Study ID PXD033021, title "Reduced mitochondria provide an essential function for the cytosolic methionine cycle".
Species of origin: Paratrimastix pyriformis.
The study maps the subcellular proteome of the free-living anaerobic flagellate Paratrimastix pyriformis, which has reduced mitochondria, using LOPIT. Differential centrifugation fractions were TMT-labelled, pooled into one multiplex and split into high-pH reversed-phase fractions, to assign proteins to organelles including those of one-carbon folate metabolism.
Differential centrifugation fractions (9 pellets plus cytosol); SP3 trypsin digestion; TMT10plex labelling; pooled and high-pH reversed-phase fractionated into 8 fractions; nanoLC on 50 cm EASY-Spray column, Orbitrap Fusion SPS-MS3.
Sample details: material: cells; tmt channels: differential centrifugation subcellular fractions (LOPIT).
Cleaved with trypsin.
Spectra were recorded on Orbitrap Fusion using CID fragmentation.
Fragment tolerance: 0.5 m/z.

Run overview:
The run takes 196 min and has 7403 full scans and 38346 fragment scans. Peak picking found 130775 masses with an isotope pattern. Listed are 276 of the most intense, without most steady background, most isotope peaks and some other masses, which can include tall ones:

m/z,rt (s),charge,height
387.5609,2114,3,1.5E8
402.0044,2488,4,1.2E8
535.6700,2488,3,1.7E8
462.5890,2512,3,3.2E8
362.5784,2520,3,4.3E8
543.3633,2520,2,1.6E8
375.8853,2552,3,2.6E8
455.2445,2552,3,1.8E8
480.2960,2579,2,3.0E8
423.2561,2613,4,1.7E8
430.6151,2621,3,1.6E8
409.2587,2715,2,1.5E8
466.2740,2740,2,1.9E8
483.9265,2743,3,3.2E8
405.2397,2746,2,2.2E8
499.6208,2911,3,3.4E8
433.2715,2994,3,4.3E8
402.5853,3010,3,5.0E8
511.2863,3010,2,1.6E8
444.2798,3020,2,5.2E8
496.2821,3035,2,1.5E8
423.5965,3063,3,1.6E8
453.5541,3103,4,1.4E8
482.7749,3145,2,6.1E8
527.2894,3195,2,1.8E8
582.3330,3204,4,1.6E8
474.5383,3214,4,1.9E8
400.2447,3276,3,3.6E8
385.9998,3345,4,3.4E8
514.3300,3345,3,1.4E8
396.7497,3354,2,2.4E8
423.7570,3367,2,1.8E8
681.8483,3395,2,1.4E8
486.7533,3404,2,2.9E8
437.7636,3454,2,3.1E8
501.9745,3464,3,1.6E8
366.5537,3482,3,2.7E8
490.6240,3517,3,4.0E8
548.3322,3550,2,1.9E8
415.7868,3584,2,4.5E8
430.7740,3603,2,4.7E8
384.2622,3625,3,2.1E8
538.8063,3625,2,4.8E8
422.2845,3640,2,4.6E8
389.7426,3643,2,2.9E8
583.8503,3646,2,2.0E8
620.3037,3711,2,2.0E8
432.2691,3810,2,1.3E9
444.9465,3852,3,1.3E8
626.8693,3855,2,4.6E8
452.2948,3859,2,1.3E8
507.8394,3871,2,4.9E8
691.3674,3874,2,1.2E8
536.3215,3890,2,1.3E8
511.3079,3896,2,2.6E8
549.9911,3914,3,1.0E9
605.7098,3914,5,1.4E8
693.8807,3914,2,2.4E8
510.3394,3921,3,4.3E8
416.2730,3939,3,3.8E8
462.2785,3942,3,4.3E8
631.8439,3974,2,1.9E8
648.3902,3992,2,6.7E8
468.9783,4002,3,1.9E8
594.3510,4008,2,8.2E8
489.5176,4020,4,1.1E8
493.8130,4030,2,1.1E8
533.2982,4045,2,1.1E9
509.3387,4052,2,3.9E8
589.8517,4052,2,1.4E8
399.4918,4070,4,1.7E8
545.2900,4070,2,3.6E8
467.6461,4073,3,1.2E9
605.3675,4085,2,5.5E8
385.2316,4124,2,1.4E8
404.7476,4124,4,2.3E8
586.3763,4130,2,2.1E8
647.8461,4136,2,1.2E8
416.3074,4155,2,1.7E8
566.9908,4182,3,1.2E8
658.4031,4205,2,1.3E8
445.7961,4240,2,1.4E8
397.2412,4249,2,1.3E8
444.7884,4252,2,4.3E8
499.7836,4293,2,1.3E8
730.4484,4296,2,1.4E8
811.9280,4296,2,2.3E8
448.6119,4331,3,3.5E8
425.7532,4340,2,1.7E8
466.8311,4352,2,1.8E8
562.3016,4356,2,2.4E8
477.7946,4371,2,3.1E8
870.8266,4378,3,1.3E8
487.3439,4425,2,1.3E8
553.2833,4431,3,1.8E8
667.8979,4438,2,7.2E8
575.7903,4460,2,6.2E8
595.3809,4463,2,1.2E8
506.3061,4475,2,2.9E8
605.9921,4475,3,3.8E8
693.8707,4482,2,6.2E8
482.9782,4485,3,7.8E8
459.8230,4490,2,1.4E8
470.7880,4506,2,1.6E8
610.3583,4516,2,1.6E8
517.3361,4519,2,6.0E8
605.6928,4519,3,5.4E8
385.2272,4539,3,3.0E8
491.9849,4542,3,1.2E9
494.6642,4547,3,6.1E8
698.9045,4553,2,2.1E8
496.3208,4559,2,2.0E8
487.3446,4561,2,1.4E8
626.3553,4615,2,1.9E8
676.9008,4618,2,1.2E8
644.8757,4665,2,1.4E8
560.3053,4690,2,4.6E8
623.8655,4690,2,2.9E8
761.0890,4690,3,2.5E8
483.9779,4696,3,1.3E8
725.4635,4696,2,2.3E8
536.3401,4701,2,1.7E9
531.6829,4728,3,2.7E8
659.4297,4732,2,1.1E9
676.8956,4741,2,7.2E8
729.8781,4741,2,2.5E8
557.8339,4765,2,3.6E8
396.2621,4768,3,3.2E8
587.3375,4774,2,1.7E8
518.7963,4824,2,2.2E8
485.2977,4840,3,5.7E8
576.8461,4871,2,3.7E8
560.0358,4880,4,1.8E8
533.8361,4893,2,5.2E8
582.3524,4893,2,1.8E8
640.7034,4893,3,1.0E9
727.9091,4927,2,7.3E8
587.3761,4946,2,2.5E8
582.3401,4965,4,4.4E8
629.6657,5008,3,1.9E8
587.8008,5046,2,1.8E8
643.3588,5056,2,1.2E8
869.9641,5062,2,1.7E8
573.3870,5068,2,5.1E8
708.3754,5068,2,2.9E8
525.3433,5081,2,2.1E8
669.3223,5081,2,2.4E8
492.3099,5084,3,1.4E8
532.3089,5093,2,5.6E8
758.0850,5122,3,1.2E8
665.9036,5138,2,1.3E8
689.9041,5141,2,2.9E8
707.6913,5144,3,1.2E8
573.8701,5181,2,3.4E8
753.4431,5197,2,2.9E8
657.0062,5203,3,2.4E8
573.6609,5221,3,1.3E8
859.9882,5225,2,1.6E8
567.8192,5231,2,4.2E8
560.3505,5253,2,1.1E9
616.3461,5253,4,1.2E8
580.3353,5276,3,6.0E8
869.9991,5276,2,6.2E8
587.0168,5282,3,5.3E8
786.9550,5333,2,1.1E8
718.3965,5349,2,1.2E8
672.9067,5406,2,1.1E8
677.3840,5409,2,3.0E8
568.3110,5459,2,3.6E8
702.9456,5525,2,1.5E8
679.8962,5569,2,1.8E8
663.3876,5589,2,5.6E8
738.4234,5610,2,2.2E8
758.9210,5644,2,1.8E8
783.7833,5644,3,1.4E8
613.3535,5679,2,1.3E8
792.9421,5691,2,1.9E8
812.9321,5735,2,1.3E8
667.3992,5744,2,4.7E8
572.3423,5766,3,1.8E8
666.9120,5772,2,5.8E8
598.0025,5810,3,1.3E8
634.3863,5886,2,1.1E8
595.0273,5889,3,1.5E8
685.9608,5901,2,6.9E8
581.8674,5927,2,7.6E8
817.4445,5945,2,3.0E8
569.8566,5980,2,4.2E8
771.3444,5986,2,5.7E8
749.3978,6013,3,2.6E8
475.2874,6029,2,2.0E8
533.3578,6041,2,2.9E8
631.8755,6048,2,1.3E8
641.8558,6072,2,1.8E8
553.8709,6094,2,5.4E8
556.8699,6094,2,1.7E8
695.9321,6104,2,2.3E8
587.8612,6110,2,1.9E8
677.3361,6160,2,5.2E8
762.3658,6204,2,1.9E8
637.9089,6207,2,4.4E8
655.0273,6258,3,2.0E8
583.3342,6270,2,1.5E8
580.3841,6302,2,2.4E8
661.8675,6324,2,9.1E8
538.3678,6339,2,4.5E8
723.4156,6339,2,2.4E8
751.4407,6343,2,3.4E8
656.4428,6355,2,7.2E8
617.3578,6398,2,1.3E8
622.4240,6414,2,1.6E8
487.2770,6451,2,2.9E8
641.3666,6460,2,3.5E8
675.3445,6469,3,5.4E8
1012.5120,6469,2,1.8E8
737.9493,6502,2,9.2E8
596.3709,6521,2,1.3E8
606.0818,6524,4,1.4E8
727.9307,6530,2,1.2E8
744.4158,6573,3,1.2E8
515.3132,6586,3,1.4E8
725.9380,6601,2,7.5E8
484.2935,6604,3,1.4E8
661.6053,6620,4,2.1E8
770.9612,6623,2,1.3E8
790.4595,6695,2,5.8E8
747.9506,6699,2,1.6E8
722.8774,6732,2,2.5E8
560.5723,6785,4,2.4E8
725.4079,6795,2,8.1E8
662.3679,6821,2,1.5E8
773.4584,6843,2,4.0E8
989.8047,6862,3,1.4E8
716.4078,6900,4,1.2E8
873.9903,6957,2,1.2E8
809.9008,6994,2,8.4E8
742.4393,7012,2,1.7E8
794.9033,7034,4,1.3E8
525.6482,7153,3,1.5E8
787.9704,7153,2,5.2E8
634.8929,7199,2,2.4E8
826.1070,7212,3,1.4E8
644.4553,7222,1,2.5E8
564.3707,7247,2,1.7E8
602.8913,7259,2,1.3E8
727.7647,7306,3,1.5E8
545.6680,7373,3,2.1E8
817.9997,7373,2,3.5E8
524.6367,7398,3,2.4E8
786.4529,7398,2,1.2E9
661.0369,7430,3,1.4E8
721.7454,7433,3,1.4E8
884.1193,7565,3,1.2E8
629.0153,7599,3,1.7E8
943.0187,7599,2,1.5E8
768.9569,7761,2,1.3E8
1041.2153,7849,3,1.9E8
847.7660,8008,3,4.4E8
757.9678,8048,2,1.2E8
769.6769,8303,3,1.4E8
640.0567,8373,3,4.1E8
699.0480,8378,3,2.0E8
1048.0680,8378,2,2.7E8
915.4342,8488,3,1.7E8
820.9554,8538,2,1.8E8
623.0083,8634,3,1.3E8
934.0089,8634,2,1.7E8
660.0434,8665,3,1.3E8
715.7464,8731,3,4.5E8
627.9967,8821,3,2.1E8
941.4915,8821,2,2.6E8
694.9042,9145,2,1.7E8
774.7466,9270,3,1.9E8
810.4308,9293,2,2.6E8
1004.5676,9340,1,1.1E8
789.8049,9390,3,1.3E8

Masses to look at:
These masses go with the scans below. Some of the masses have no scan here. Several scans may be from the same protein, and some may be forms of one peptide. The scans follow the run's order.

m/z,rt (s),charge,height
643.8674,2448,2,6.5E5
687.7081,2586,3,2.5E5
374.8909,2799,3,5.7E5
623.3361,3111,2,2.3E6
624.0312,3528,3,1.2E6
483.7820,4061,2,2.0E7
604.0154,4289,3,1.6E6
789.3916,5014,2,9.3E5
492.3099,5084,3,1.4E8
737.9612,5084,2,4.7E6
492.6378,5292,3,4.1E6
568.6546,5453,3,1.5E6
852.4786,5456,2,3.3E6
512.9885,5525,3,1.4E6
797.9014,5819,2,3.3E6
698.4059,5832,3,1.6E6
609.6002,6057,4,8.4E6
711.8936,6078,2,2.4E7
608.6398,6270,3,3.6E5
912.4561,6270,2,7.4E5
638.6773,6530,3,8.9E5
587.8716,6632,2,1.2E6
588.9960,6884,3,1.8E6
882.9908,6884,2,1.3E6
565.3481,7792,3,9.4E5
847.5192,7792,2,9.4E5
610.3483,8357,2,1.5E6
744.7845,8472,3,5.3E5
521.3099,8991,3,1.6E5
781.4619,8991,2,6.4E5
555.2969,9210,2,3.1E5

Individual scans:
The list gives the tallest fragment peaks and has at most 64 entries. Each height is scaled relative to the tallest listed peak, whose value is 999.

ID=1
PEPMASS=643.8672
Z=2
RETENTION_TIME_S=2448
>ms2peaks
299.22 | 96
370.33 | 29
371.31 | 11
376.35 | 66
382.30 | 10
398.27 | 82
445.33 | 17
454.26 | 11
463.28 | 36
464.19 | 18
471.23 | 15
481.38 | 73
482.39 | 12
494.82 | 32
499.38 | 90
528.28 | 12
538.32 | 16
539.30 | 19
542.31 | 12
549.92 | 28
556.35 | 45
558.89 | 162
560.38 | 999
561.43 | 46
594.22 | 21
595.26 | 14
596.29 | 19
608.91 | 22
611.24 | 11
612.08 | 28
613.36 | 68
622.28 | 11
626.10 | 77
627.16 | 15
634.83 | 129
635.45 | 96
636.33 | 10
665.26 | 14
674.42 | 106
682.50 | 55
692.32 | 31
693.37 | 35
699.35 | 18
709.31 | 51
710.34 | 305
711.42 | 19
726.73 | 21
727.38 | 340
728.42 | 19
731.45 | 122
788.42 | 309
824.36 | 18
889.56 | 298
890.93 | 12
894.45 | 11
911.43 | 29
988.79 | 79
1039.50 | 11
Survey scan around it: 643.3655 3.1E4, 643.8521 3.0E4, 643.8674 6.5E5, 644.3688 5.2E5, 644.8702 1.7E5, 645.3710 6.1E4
Top hit: VAQVTGGNPSK[+229.1629] (confidence 0.99)
Fragment ions: {"y1": 376.35, "y2": 463.28, "y3": 560.38, "y4": 674.42, "y5": 731.45, "y6": 788.42, "y7": 889.56, "y8^2": 494.82, "y9^2": 558.89, "b3": 299.22, "b4": 398.27, "b5": 499.38, "b6": 556.35, "b7": 613.36, "b8": 727.38, "b10": 911.43, "y9-18^2": 549.92, "b5-18": 481.38, "b8-18": 709.31, "b8-17": 710.34, "a4": 370.33, "precursor-18^2": 634.83, "y3 13C": 561.43, "b8-17 13C": 711.42, "b8 13C": 728.42}

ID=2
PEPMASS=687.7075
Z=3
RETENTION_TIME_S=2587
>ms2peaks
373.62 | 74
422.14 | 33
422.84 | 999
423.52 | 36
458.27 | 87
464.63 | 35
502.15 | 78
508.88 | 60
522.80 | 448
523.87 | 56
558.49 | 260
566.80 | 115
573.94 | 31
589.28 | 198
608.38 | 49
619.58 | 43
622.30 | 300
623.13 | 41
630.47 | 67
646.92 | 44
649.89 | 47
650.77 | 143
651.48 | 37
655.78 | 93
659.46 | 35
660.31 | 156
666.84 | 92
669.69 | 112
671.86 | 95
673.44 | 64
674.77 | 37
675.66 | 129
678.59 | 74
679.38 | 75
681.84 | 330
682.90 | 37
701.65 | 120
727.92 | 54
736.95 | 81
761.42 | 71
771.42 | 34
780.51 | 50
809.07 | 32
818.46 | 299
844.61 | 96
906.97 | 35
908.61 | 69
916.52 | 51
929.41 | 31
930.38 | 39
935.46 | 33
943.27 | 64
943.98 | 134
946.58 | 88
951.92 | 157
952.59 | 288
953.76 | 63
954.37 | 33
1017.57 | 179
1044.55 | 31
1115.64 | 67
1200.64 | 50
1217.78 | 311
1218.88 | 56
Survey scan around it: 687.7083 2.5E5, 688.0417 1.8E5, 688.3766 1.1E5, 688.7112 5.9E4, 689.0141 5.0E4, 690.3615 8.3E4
Top hit: [+229.1629]-AK[+229.1629]ADAEAQGTASGAQAR (confidence 0.99)
Fragment ions: {"y6": 589.28, "y7": 660.31, "y8": 761.42, "y9": 818.46, "y10": 946.58, "y11": 1017.57, "y12^2": 573.94, "y13": 1217.78, "y14^2": 666.84, "b4^2": 422.84, "b5^2": 458.27, "b6": 1044.55, "b6^2": 522.80, "b7": 1115.64, "b7^2": 558.49, "b8^2": 622.30, "b9^2": 650.77, "b11^2": 736.95, "b12^2": 780.51, "b13^2": 809.07, "b15^2": 908.61, "b16^2": 943.98, "a2": 630.47, "b10^2 or a3": 701.65, "b4 or b14^2": 844.61, "precursor-18^3": 681.84, "y13 13C": 1218.88}

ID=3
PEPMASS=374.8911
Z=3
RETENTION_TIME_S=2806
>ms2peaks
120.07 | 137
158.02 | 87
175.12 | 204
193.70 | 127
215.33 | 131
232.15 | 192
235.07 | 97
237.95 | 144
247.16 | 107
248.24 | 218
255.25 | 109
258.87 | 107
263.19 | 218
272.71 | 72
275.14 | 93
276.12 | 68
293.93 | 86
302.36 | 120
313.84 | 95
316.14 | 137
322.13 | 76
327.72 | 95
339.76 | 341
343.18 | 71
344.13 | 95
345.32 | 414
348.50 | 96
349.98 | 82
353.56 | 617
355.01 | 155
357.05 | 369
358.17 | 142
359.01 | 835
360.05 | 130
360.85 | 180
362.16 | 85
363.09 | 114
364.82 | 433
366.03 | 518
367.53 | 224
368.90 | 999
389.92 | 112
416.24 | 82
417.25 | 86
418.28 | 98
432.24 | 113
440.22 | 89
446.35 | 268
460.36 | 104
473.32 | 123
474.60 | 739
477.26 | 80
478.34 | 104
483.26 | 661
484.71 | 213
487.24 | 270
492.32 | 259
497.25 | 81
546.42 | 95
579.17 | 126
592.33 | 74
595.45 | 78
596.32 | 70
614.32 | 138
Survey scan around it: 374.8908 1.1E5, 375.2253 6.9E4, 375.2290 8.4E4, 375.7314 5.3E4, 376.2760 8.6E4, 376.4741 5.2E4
Top hit: [+229.1629]-RASSFLGR (confidence 0.90)
Fragment ions: {"y1": 175.12, "y2": 232.15, "y3": 345.32, "y4": 492.32, "b3^2": 272.71, "b4^2": 316.14, "b5^2": 389.92, "b6^2": 446.35, "b7^2": 474.60, "precursor-18^3": 368.90, "immonium F": 120.07}

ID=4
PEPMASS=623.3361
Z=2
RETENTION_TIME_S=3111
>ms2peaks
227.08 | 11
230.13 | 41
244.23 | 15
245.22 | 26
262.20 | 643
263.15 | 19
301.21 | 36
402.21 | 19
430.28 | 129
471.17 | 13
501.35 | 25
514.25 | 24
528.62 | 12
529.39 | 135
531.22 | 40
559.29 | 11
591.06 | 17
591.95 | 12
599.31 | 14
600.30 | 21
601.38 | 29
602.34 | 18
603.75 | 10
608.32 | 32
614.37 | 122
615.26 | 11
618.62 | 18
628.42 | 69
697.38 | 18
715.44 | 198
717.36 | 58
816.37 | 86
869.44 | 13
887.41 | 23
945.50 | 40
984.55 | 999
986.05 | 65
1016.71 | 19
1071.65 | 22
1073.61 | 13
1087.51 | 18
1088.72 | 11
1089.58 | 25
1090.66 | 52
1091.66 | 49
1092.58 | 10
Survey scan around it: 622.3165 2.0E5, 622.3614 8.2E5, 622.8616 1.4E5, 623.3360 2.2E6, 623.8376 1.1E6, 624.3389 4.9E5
Top hit: [+229.1629]-AEVVSPGDSR (confidence 0.99)
Fragment ions: {"y2": 262.20, "y5": 531.22, "y7": 717.36, "y8": 816.37, "y9": 945.50, "b1": 301.21, "b2": 430.28, "b3": 529.39, "b4": 628.42, "b5": 715.44, "b8": 984.55, "b9": 1071.65, "y2-17": 245.22, "y5-17": 514.25, "y6-18": 600.30, "y6-17": 601.38, "a3": 501.35, "precursor-18^2": 614.37}

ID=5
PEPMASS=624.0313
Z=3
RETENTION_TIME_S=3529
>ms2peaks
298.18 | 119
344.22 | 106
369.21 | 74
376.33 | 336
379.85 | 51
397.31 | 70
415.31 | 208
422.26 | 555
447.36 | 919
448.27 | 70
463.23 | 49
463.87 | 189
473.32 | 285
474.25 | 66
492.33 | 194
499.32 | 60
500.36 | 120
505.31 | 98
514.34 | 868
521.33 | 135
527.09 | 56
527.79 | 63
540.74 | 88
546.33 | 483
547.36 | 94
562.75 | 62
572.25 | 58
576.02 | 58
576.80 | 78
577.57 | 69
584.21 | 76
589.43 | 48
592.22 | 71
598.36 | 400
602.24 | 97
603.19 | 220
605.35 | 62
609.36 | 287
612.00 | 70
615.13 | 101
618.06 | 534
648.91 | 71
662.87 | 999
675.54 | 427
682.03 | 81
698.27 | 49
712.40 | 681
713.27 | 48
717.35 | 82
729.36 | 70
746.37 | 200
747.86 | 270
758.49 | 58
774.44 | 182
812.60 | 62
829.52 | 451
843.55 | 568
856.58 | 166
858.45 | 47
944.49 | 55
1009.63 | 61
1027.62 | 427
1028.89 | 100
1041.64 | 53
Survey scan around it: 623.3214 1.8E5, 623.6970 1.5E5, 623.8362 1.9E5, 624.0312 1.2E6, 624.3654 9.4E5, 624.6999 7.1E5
Top hit: [+229.1629]-RTAEAAPTPAEVAK[+229.1629] (confidence 0.99)
Fragment ions: {"y1": 376.33, "y2": 447.36, "y3": 546.33, "y4": 675.54, "y5": 746.37, "y6": 843.55, "y6^2": 422.26, "y7": 944.49, "y8": 1041.64, "y8^2": 521.33, "b4^2": 344.22, "b5": 758.49, "b5^2": 379.85, "b6": 829.52, "b6^2": 415.31, "b8": 1027.62, "b8^2": 514.34, "b10^2": 598.36, "b11^2": 662.87, "b12^2": 712.40, "b13^2": 747.86, "b8-18": 1009.63, "b8-18^2": 505.31, "b7^2 or y7-18^2": 463.87, "precursor-18^3": 618.06, "y2 13C": 448.27, "y3 13C": 547.36}

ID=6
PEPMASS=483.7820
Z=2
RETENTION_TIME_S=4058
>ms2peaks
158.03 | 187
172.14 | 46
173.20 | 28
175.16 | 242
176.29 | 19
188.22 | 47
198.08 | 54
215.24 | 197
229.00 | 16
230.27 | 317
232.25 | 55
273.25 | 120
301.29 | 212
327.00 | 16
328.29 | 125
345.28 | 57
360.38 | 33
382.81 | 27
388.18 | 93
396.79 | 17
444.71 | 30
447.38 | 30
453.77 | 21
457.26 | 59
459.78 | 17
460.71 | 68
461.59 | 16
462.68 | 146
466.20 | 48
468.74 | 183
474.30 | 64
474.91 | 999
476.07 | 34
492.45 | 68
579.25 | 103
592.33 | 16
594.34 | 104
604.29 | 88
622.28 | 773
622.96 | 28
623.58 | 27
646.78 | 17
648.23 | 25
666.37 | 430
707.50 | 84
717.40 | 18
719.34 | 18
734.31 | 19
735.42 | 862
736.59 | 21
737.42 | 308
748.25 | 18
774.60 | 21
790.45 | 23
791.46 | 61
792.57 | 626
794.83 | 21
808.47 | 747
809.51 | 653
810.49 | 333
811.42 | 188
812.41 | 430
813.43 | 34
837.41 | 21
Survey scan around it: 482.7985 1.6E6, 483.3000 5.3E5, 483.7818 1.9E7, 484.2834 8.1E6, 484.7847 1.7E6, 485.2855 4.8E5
Relative to scan 3, this peptide measures about 156.10 Da lighter. Recurring here: scan 3's y1, y2, y3 and y4.
Top hit: [+229.1629]-ASSFLGR (confidence 0.99)
Fragment ions: {"y1": 175.16, "y2": 232.25, "y3": 345.28, "y4": 492.45, "y5": 579.25, "y6": 666.37, "b1": 301.29, "b2": 388.18, "b4": 622.28, "b5": 735.42, "b6": 792.57, "y1-17": 158.03, "y2-17": 215.24, "y3-17": 328.29, "y4-18": 474.30, "y6-18": 648.23, "b3-18": 457.26, "b4-18": 604.29, "a1": 273.25, "a2": 360.38, "a3": 447.38, "a4": 594.34, "a5": 707.50, "precursor-18^2": 474.91, "b5 13C": 736.59}

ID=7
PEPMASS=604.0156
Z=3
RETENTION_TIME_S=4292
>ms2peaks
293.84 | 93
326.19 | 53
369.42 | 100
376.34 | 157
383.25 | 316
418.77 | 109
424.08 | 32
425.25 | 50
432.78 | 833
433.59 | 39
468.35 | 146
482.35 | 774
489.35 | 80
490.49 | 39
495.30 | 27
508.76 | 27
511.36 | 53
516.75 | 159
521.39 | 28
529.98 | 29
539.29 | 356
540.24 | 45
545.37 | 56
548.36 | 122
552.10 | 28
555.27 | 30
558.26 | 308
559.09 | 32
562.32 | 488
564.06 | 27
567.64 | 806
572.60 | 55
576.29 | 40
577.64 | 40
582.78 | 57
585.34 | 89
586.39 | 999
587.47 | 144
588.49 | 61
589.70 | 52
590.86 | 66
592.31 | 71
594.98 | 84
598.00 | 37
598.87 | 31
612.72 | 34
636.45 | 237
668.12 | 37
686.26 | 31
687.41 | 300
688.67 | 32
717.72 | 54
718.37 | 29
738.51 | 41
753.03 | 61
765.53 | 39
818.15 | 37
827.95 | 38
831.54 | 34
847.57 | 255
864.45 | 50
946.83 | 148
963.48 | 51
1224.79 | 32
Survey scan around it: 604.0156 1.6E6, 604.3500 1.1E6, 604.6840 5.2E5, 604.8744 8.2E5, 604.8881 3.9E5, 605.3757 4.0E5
Top hit: [+229.1629]-ATHPEVVC[+57.0215]TPLK[+229.1629] (confidence 0.99)
Fragment ions: {"y1": 376.34, "y2": 489.35, "y3": 586.39, "y3^2": 293.84, "y4": 687.41, "y5": 847.57, "b3": 539.29, "b5": 765.53, "b5^2": 383.25, "b6": 864.45, "b6^2": 432.78, "b7": 963.48, "b7^2": 482.35, "b8^2": 562.32, "b9": 1224.79, "b3-18": 521.39, "a3": 511.36, "b4 or y9^2": 636.45, "b3 13C": 540.24, "y3 13C": 587.47}

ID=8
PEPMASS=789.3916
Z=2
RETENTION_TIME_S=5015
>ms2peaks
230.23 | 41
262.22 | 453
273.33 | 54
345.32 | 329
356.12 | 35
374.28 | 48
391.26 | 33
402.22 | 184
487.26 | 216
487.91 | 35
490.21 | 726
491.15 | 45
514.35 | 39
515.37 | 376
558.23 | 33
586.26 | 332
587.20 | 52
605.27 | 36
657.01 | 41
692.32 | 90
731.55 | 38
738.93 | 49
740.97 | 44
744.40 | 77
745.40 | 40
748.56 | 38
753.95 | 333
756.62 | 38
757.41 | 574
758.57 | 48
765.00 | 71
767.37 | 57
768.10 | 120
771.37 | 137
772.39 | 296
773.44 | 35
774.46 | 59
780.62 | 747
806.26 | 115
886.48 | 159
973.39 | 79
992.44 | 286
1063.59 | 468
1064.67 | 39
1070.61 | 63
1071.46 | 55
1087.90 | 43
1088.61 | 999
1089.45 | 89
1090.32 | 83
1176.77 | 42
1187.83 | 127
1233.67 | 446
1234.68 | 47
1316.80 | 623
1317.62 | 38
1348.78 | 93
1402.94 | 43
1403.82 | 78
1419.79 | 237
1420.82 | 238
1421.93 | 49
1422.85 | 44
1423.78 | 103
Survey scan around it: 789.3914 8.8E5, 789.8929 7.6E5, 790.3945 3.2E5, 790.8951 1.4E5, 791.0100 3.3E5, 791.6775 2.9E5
Top hit: [+229.1629]-DGIAWNSDVESR (confidence 0.99)
Fragment ions: {"y2": 262.22, "y3": 391.26, "y4": 490.21, "y5": 605.27, "y6": 692.32, "y7": 806.26, "y8": 992.44, "y9": 1063.59, "y10": 1176.77, "y11": 1233.67, "b1": 345.32, "b2": 402.22, "b3": 515.37, "b4": 586.26, "b5": 772.39, "b6": 886.48, "b7": 973.39, "b8": 1088.61, "b9": 1187.83, "b10": 1316.80, "b11": 1403.82, "b8-18": 1070.61, "a3": 487.26, "a5": 744.40, "precursor-18^2": 780.62, "y4 13C": 491.15, "b4 13C": 587.20, "b5 13C": 773.44, "y9 13C": 1064.67, "b8 13C": 1089.45, "y11 13C": 1234.68, "b10 13C": 1317.62}

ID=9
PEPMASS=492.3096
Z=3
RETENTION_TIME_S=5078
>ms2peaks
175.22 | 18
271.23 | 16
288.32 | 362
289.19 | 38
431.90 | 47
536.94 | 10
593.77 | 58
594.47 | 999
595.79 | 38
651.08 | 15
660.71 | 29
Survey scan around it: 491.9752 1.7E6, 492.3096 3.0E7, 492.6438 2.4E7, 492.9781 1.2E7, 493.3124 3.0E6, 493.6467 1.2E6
Top hit: [+229.1629]-K[+229.1629]FQPLDLR (confidence 0.99)
Fragment ions: {"y2": 288.32, "b3^2": 431.90, "b6^2": 594.47}

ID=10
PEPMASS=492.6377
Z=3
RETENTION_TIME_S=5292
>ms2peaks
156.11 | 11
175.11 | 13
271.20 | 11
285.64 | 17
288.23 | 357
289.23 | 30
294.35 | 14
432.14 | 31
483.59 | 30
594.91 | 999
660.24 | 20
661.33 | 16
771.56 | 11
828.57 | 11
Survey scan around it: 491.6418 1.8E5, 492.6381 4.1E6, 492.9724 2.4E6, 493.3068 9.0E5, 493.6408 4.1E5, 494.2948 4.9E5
Compared with scan 9, the neutral mass is about 0.98 Da heavier. Recurring here: that scan's b3^2, b6^2 and y2.
Top hit: [+229.1629]-K[+229.1629]FQ[+0.9840]PLDLR (confidence 0.90)
Fragment ions: {"y2": 288.23, "b3^2": 432.14, "b6^2": 594.91}

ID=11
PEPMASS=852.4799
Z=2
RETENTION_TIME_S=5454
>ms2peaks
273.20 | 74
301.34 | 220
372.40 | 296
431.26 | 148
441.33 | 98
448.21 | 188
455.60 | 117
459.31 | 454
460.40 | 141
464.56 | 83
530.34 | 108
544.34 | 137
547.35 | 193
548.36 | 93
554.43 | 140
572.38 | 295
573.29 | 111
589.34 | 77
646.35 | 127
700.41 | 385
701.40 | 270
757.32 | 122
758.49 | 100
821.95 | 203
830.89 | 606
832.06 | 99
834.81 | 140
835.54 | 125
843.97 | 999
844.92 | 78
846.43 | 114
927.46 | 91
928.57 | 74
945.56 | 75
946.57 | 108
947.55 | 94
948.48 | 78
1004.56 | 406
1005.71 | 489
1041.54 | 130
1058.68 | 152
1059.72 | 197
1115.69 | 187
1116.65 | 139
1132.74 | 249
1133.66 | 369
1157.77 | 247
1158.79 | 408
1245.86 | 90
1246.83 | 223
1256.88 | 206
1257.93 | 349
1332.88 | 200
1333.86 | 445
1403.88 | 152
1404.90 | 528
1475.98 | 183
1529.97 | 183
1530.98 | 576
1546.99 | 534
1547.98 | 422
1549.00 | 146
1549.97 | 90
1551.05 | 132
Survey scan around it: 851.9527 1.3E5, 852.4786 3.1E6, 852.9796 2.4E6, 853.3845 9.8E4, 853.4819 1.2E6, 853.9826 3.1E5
Top hit: [+229.1629]-AASLQGTSLVVGTDR (confidence 0.99)
Fragment ions: {"y4": 448.21, "y5": 547.35, "y6": 646.35, "y8": 846.43, "y10": 1004.56, "y11": 1132.74, "y12": 1245.86, "y13": 1332.88, "y14": 1403.88, "b1": 301.34, "b2": 372.40, "b3": 459.31, "b4": 572.38, "b5": 700.41, "b6": 757.32, "b8": 945.56, "b9": 1058.68, "b10": 1157.77, "b11": 1256.88, "b14": 1529.97, "y5-17": 530.34, "y11-17": 1115.69, "b3-18": 441.33, "b4-18": 554.43, "b9-17": 1041.54, "a4": 544.34, "a3 or y4-17": 431.26, "b3 13C": 460.40, "y5 13C": 548.36, "b4 13C": 573.29, "y11-17 13C": 1116.65}

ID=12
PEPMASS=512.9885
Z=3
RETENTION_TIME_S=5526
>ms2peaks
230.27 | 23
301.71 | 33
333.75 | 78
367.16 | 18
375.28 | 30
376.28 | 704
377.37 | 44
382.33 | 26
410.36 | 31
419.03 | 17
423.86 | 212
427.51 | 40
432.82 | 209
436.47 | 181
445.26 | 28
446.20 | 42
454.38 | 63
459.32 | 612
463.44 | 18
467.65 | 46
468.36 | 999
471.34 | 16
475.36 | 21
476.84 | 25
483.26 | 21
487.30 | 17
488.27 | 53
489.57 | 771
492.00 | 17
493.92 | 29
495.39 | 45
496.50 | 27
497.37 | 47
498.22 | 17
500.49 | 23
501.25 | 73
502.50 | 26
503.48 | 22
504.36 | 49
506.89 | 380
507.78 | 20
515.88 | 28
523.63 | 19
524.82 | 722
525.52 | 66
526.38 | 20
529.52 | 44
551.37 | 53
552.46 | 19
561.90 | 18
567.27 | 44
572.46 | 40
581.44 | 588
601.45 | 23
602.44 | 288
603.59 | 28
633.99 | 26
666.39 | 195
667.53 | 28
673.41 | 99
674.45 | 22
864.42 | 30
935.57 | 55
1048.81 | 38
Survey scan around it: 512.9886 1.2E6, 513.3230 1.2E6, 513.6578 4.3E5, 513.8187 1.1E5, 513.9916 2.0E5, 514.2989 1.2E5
Top hit: [+229.1629]-HLADPTALIK[+229.1629] (confidence 0.99)
Fragment ions: {"y1": 376.28, "y2": 489.57, "y3": 602.44, "y3^2": 301.71, "y4": 673.41, "y6^2": 436.47, "y7^2": 493.92, "y8^2": 529.52, "b3": 551.37, "b4": 666.39, "b4^2": 333.75, "b5^2": 382.33, "b6": 864.42, "b6^2": 432.82, "b7": 935.57, "b7^2": 468.36, "b8^2": 524.82, "b9^2": 581.44, "b6-18^2": 423.86, "b7-18^2": 459.32, "precursor-18^3": 506.89, "y1 13C": 377.37, "b3 13C": 552.46, "y3 13C": 603.59, "b4 13C": 667.53, "y4 13C": 674.45}

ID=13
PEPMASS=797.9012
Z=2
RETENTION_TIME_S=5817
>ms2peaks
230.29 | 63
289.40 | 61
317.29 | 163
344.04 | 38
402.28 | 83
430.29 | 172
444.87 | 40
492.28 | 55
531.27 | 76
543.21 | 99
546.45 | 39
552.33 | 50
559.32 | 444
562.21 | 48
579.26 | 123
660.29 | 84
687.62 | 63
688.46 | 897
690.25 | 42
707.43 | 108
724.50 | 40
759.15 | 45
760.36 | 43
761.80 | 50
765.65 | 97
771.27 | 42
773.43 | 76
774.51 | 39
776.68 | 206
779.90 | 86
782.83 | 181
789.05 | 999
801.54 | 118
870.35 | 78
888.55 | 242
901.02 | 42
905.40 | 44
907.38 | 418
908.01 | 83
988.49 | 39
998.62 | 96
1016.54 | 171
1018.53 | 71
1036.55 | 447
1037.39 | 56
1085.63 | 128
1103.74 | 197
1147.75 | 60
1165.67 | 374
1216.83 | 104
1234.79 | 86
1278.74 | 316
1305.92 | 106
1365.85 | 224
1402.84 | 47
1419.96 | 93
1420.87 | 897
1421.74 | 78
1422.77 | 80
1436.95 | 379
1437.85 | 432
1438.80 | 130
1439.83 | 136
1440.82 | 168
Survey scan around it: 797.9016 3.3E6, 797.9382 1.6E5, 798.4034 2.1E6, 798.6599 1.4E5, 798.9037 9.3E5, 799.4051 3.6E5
Top hit: [+229.1629]-SLEELSQSMADR (confidence 0.99)
Fragment ions: {"y4": 492.28, "y5": 579.26, "y6": 707.43, "y8": 907.38, "y9": 1036.55, "y10": 1165.67, "y11": 1278.74, "b1": 317.29, "b2": 430.29, "b3": 559.32, "b4": 688.46, "b5": 801.54, "b6": 888.55, "b7": 1016.54, "b8": 1103.74, "b9": 1234.79, "b10": 1305.92, "b11": 1420.87, "y5-17": 562.21, "y6-17": 690.25, "y9-18": 1018.53, "y10-18": 1147.75, "b7-18": 998.62, "b8-18": 1085.63, "b9-18": 1216.83, "b11-18": 1402.84, "a1": 289.40, "a2": 402.28, "a3": 531.27, "a4": 660.29, "a5": 773.43, "precursor-18^2": 789.05, "y9 13C": 1037.39, "b11 13C": 1421.74}

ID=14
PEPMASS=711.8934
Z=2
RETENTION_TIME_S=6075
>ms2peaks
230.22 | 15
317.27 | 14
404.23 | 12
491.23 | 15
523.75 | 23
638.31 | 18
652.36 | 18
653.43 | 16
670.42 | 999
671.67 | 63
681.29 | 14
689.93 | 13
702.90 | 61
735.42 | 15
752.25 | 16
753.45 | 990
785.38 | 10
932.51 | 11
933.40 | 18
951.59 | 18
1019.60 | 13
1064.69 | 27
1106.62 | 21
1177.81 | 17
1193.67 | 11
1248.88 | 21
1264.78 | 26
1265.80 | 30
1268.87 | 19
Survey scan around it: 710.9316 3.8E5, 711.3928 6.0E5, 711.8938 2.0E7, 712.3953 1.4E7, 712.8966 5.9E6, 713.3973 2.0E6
Top hit: [+229.1629]-SSSFDPTLLAR (confidence 0.99)
Fragment ions: {"y6": 670.42, "y10": 1106.62, "b5": 753.45, "b8": 1064.69, "b10": 1248.88, "precursor-18^2": 702.90}

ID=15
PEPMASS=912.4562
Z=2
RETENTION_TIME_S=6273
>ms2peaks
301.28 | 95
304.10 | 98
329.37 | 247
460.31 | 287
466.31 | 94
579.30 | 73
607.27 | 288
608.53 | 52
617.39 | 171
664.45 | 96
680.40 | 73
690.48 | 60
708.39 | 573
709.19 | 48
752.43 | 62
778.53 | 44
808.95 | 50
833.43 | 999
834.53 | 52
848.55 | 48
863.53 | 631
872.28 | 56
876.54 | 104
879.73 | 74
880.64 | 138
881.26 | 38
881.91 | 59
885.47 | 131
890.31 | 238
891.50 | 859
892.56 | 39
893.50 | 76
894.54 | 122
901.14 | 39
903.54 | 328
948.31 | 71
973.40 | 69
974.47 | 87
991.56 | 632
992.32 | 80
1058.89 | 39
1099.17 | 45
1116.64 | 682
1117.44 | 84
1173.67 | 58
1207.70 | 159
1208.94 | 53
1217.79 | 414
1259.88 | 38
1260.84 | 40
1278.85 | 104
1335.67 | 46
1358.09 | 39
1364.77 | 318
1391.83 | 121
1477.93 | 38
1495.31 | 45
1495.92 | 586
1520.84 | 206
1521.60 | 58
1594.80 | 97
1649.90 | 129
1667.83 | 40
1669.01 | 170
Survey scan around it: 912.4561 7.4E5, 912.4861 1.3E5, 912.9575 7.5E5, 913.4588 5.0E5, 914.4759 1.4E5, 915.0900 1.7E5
Top hit: [+229.1629]-VMFTPADSEAIEER (confidence 0.99)
Fragment ions: {"y2": 304.10, "y5": 617.39, "y7": 833.43, "y10": 1116.64, "y11": 1217.79, "y12": 1364.77, "y13": 1495.92, "b1": 329.37, "b2": 460.31, "b3": 607.27, "b4": 708.39, "b6": 876.54, "b7": 991.56, "b9": 1207.70, "b10": 1278.85, "b11": 1391.83, "b12": 1520.84, "b13": 1649.90, "b4-18": 690.48, "b10-18": 1260.84, "a1": 301.28, "a4": 680.40, "a6": 848.55, "precursor-18^2": 903.54, "y7 13C": 834.53}

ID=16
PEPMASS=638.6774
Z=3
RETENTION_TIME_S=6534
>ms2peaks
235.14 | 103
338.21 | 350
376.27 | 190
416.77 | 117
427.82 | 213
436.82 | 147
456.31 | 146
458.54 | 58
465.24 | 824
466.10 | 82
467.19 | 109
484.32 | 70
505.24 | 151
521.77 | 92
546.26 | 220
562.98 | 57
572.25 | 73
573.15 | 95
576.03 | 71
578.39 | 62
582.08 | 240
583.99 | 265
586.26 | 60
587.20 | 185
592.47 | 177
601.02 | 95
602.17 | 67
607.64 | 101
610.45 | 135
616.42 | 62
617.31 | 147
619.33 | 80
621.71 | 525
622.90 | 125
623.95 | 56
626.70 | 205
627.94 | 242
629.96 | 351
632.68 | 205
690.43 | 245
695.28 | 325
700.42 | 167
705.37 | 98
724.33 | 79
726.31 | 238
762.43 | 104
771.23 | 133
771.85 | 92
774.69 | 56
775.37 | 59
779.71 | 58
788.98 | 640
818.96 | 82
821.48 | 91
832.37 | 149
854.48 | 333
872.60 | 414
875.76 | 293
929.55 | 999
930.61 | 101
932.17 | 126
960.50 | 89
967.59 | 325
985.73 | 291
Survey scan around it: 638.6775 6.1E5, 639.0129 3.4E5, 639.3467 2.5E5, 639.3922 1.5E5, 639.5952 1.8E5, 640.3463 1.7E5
Top hit: [+229.1629]-VEELATLPHIDEYR (confidence 0.99)
Fragment ions: {"y2": 338.21, "y3": 467.19, "y4": 582.08, "y5": 695.28, "y6": 832.37, "y6^2": 416.77, "y7": 929.55, "y7^2": 465.24, "y8^2": 521.77, "y9^2": 572.25, "b2": 458.54, "b3": 587.20, "b4": 700.42, "b6": 872.60, "b7": 985.73, "b9^2": 610.45, "b11^2": 724.33, "b12^2": 788.98, "b6-18": 854.48, "b7-18^2": 484.32, "y7 13C": 930.61}

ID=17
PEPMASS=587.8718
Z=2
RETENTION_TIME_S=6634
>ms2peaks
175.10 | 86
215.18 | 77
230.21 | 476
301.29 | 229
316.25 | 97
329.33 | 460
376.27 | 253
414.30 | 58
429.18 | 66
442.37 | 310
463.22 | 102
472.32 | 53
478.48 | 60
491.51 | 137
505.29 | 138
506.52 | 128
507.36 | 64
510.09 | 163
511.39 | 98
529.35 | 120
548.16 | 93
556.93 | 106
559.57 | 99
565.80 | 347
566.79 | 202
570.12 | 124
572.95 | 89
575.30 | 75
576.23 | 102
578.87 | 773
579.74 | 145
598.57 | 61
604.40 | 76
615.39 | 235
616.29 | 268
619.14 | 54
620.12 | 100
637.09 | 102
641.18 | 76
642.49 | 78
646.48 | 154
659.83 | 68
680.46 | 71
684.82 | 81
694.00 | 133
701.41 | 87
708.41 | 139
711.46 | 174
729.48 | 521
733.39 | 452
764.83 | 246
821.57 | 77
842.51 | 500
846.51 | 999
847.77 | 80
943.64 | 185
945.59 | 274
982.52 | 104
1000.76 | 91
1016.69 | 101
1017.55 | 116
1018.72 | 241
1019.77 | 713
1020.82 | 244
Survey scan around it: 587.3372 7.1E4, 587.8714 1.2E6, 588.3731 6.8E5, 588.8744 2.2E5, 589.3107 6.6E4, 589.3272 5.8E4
Top hit: [+229.1629]-VLSSILTGR (confidence 0.99)
Fragment ions: {"y1": 175.10, "y6": 646.48, "y7": 733.39, "y8": 846.51, "b1": 329.33, "b2": 442.37, "b3": 529.35, "b4": 616.29, "b5": 729.48, "b6": 842.51, "b7": 943.64, "b8": 1000.76, "y4-17": 429.18, "b3-18": 511.39, "b5-18": 711.46, "a1": 301.29, "a2": 414.30, "precursor-18^2": 578.87}

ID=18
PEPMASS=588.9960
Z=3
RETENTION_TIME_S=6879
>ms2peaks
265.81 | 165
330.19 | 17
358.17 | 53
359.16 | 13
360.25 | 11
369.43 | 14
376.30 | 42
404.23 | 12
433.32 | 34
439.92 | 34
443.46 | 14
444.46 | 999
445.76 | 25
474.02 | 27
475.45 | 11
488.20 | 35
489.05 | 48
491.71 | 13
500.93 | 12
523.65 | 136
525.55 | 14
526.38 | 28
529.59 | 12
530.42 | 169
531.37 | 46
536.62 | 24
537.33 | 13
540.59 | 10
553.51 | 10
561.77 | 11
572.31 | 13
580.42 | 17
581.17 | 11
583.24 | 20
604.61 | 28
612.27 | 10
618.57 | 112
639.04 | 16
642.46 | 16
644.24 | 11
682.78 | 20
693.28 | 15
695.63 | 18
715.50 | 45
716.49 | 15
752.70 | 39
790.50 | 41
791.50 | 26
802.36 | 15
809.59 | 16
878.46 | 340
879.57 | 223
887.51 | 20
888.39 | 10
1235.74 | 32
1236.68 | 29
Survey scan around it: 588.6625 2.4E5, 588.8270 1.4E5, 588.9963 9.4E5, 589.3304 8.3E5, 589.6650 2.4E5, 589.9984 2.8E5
Top hit: [+229.1629]-VEWAYPPYPGK[+229.1629] (confidence 0.99)
Fragment ions: {"y1": 376.30, "y2": 433.32, "y3": 530.42, "y3^2": 265.81, "y5": 790.50, "y6": 887.51, "y6^2": 444.46, "b4": 715.50, "b5": 878.46, "b5^2": 439.92, "b6^2": 488.20, "b8": 1235.74, "b8^2": 618.57, "y3 13C": 531.37, "b4 13C": 716.49, "y5 13C": 791.50, "b5 13C": 879.57, "y6 13C": 888.39, "b8 13C": 1236.68}

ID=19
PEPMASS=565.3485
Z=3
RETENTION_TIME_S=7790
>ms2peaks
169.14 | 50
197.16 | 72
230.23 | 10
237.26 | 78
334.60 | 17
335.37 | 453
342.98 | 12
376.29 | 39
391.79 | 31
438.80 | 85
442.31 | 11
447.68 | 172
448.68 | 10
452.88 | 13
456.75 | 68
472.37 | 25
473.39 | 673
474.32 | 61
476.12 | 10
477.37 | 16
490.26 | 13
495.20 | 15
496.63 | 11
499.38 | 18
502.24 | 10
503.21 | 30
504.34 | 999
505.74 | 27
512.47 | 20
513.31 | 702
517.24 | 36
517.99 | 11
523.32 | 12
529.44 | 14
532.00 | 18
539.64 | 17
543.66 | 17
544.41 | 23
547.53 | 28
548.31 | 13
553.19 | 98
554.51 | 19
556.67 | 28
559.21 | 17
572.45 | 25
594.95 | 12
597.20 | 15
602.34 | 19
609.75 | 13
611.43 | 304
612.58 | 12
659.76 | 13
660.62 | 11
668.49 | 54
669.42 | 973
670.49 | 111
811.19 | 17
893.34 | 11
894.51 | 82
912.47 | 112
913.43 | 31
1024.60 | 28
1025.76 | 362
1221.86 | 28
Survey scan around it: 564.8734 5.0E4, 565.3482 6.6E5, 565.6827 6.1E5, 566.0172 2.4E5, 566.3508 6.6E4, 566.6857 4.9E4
Top hit: [+229.1629]-LFYGTTLPVPK[+229.1629] (confidence 0.99)
Fragment ions: {"y1": 376.29, "y2": 473.39, "y2^2": 237.26, "y3": 572.45, "y4": 669.42, "y4^2": 335.37, "y5^2": 391.79, "b6": 912.47, "b6^2": 456.75, "b7": 1025.76, "b7^2": 513.31, "b9": 1221.86, "b9^2": 611.43, "y8-17": 1024.60, "b2-18": 472.37, "b6-18": 894.51, "b6-18^2": 447.68, "b7-18^2": 504.34, "b8-18^2 or b8-17^2": 553.19, "y2 13C": 474.32, "y4 13C": 670.49, "b6 13C": 913.43}

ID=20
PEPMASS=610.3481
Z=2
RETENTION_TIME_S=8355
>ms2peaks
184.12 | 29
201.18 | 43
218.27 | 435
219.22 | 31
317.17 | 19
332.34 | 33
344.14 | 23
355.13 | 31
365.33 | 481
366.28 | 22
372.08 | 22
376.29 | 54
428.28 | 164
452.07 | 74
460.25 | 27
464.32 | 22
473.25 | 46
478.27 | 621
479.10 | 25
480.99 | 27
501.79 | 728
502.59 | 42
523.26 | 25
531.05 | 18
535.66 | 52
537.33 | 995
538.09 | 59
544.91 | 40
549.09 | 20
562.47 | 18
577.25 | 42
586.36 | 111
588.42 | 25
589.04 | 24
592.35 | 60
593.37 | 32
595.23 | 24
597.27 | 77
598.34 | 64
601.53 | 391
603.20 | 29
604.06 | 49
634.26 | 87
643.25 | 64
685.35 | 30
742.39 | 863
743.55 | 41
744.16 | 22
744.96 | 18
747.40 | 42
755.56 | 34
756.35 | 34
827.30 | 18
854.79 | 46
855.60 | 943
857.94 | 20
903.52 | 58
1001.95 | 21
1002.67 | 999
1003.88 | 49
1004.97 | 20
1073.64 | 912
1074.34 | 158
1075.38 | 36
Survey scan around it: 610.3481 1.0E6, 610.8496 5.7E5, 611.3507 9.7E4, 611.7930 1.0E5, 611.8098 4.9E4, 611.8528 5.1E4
Top hit: [+229.1629]-NELGVLFAQ (confidence 0.99)
Fragment ions: {"y2": 218.27, "y3": 365.33, "y4": 478.27, "y5": 577.25, "y6": 634.26, "y7": 747.40, "b1": 344.14, "b2": 473.25, "b3": 586.36, "b4": 643.25, "b5": 742.39, "b6": 855.60, "b7": 1002.67, "b8": 1073.64, "y2-17": 201.18, "precursor-18^2": 601.53, "y3 13C": 366.28, "y4 13C": 479.10, "b5 13C": 743.55}

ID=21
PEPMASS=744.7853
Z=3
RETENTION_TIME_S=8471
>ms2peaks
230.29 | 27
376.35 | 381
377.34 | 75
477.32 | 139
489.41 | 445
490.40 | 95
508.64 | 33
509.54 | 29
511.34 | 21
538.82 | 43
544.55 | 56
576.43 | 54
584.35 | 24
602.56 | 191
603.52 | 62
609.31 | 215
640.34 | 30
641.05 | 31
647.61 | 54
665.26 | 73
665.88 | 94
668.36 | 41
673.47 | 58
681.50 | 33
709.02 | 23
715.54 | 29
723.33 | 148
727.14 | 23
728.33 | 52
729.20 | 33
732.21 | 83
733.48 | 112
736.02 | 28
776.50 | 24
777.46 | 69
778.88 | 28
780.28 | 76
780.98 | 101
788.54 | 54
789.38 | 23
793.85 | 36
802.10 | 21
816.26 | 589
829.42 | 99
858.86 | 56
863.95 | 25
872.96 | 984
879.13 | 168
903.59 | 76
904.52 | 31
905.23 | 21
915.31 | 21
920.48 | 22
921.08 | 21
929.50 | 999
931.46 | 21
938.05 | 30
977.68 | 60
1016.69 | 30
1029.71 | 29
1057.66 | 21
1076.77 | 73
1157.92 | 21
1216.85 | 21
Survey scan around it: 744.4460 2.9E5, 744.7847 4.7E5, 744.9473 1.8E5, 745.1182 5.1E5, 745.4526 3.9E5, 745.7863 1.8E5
Top hit: [+229.1629]-LHLALPAAAELDDALLK[+229.1629] (confidence 0.99)
Fragment ions: {"y1": 376.35, "y2": 489.41, "y3": 602.56, "y4": 673.47, "y5": 788.54, "y6": 903.59, "b9^2": 544.55, "b11^2": 665.88, "b12^2": 723.33, "b14^2": 816.26, "b15^2": 872.96, "b16^2": 929.50, "y9^2 or b10^2": 609.31, "y1 13C": 377.34, "y2 13C": 490.40, "y3 13C": 603.52, "y5 13C": 789.38, "y6 13C": 904.52}

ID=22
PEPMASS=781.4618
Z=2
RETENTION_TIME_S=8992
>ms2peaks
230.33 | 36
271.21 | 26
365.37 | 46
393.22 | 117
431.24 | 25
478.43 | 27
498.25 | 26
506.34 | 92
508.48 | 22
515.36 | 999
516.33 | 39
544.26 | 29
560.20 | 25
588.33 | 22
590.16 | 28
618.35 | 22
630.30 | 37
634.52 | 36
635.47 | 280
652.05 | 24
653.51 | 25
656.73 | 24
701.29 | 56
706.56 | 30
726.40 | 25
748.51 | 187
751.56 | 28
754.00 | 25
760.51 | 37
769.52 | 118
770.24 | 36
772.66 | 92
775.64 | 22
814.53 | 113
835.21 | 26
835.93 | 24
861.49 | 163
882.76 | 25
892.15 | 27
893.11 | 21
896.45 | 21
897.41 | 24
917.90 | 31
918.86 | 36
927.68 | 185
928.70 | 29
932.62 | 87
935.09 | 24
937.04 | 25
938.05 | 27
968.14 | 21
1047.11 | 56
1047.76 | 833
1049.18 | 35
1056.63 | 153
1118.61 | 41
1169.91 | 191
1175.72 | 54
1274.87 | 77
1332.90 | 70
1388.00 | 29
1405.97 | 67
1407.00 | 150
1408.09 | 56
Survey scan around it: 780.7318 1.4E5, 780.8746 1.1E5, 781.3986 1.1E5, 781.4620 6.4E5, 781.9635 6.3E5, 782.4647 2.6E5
Top hit: [+229.1629]-YLELLADAGVLR (confidence 0.99)
Fragment ions: {"y5": 515.36, "y6": 630.30, "y8": 814.53, "y9": 927.68, "y10": 1056.63, "y11": 1169.91, "b1": 393.22, "b2": 506.34, "b3": 635.47, "b4": 748.51, "b5": 861.49, "b6": 932.62, "b7": 1047.76, "b8": 1118.61, "b9": 1175.72, "b10": 1274.87, "b11": 1388.00, "y2-17": 271.21, "a1": 365.37, "a2": 478.43, "precursor-18^2": 772.66, "y5 13C": 516.33, "y9 13C": 928.70}

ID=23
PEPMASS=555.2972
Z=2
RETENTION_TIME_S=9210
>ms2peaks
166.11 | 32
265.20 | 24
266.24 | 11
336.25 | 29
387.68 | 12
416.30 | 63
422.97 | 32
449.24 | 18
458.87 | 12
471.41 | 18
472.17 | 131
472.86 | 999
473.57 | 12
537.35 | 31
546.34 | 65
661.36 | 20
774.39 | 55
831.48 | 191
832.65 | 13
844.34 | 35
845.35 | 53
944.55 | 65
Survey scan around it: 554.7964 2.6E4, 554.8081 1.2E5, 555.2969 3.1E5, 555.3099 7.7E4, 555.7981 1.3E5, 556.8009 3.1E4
Top hit: [+229.1629]-GC[+57.0215]DVLGLF (confidence 0.99)
Fragment ions: {"y1": 166.11, "y3": 336.25, "b4": 661.36, "b5": 774.39, "b6": 831.48, "b7": 944.55, "precursor-18^2": 546.34, "b6 13C": 832.65}

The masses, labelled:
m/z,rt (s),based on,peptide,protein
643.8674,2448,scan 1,VAQVTGGNPSK[+229.1629],Ribosomal protein L35 (A0ABQ8UV86)
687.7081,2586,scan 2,[+229.1629]-AK[+229.1629]ADAEAQGTASGAQAR,Uncharacterized protein (A0ABQ8UR10)
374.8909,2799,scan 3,[+229.1629]-RASSFLGR,BOS complex subunit TMEM147 (A0ABQ8UTJ4)
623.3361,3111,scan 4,[+229.1629]-AEVVSPGDSR,3'-5' exoribonuclease (A0ABQ8UKZ3)
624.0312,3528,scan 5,[+229.1629]-RTAEAAPTPAEVAK[+229.1629],Uncharacterized protein (A0ABQ8UR10)
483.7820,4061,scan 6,[+229.1629]-ASSFLGR,BOS complex subunit TMEM147 (A0ABQ8UTJ4)
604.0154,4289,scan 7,[+229.1629]-ATHPEVVC[+57.0215]TPLK[+229.1629],Phthiocerol synthesis polyketide synthase type I PpsE (A0ABQ8ULC0)
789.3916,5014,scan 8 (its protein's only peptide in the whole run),[+229.1629]-DGIAWNSDVESR,ALA-interacting subunit 1 (A0ABQ8UKA3) (rests on one peptide)
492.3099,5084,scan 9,[+229.1629]-K[+229.1629]FQPLDLR,Ribosomal protein L35 (A0ABQ8UV86)
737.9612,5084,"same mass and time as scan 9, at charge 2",[+229.1629]-K[+229.1629]FQPLDLR,Ribosomal protein L35 (A0ABQ8UV86)
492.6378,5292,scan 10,[+229.1629]-K[+229.1629]FQ[+0.9840]PLDLR,Ribosomal protein L35 (A0ABQ8UV86)
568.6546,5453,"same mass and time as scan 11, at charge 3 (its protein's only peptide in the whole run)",[+229.1629]-AASLQGTSLVVGTDR,77 kDa echinoderm microtubule-associated protein (A0ABQ8UN04) (rests on one peptide)
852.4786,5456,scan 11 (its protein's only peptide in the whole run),[+229.1629]-AASLQGTSLVVGTDR,77 kDa echinoderm microtubule-associated protein (A0ABQ8UN04) (rests on one peptide)
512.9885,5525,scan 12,[+229.1629]-HLADPTALIK[+229.1629],MBL fold metallo-hydrolase (A0ABQ8UQC6)
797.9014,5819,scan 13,[+229.1629]-SLEELSQSMADR,Uncharacterized protein (A0ABQ8UR10)
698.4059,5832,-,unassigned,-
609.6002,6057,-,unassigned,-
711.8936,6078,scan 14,[+229.1629]-SSSFDPTLLAR,BOS complex subunit TMEM147 (A0ABQ8UTJ4)
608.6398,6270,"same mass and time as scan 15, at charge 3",[+229.1629]-VMFTPADSEAIEER,Phthiocerol synthesis polyketide synthase type I PpsE (A0ABQ8ULC0)
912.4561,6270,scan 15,[+229.1629]-VMFTPADSEAIEER,Phthiocerol synthesis polyketide synthase type I PpsE (A0ABQ8ULC0)
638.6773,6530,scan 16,[+229.1629]-VEELATLPHIDEYR,Serine/threonine-protein phosphatase (A0ABQ8UTG4)
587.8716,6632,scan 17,[+229.1629]-VLSSILTGR,Phthiocerol synthesis polyketide synthase type I PpsE (A0ABQ8ULC0)
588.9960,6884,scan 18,[+229.1629]-VEWAYPPYPGK[+229.1629],Pregnancy-associated plasma protein A (A0ABQ8UCF1)
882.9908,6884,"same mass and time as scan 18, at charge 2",[+229.1629]-VEWAYPPYPGK[+229.1629],Pregnancy-associated plasma protein A (A0ABQ8UCF1)
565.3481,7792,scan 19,[+229.1629]-LFYGTTLPVPK[+229.1629],MBL fold metallo-hydrolase (A0ABQ8UQC6)
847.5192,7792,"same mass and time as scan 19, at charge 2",[+229.1629]-LFYGTTLPVPK[+229.1629],MBL fold metallo-hydrolase (A0ABQ8UQC6)
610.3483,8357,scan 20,[+229.1629]-NELGVLFAQ,3'-5' exoribonuclease (A0ABQ8UKZ3)
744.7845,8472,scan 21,[+229.1629]-LHLALPAAAELDDALLK[+229.1629],Phthiocerol synthesis polyketide synthase type I PpsE (A0ABQ8ULC0)
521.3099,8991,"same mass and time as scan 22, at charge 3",[+229.1629]-YLELLADAGVLR,Phthiocerol synthesis polyketide synthase type I PpsE (A0ABQ8ULC0)
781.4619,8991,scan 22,[+229.1629]-YLELLADAGVLR,Phthiocerol synthesis polyketide synthase type I PpsE (A0ABQ8ULC0)
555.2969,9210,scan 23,[+229.1629]-GC[+57.0215]DVLGLF,BOS complex subunit TMEM147 (A0ABQ8UTJ4)

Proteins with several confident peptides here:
- Scans 1, 9 and 10: 2 peptides of Ribosomal protein L35 (PAPYR_811, A0ABQ8UV86). These scans cover residues 33-43 and 77-84 of its 122 residues.
- Scans 2, 5 and 13: 3 peptides of Uncharacterized protein (PAPYR_4181, A0ABQ8UR10). These scans cover residues 28-44, 99-112 and 144-155 of its 230 residues.
- Scans 3, 6, 14 and 23: 4 peptides of BOS complex subunit TMEM147 (PAPYR_3786, A0ABQ8UTJ4). These scans cover residues 76-83, 124-134 and 160-167 of its 221 residues.
- Scans 4 and 20: 2 peptides of 3'-5' exoribonuclease (PAPYR_3936, A0ABQ8UKZ3). These scans cover residues 134-143 and 152-160 of its 191 residues.
- Scans 7, 15, 17, 21 and 22: 5 peptides of Phthiocerol synthesis polyketide synthase type I PpsE (PAPYR_3712, A0ABQ8ULC0). These scans cover residues 1107-1120, 1252-1263, 1444-1460, 1527-1538 and 1586-1594 of its 2519 residues.
- Scans 12 and 19: 2 peptides of MBL fold metallo-hydrolase (PAPYR_4259, A0ABQ8UQC6). These scans cover residues 94-103 and 116-126 of its 355 residues.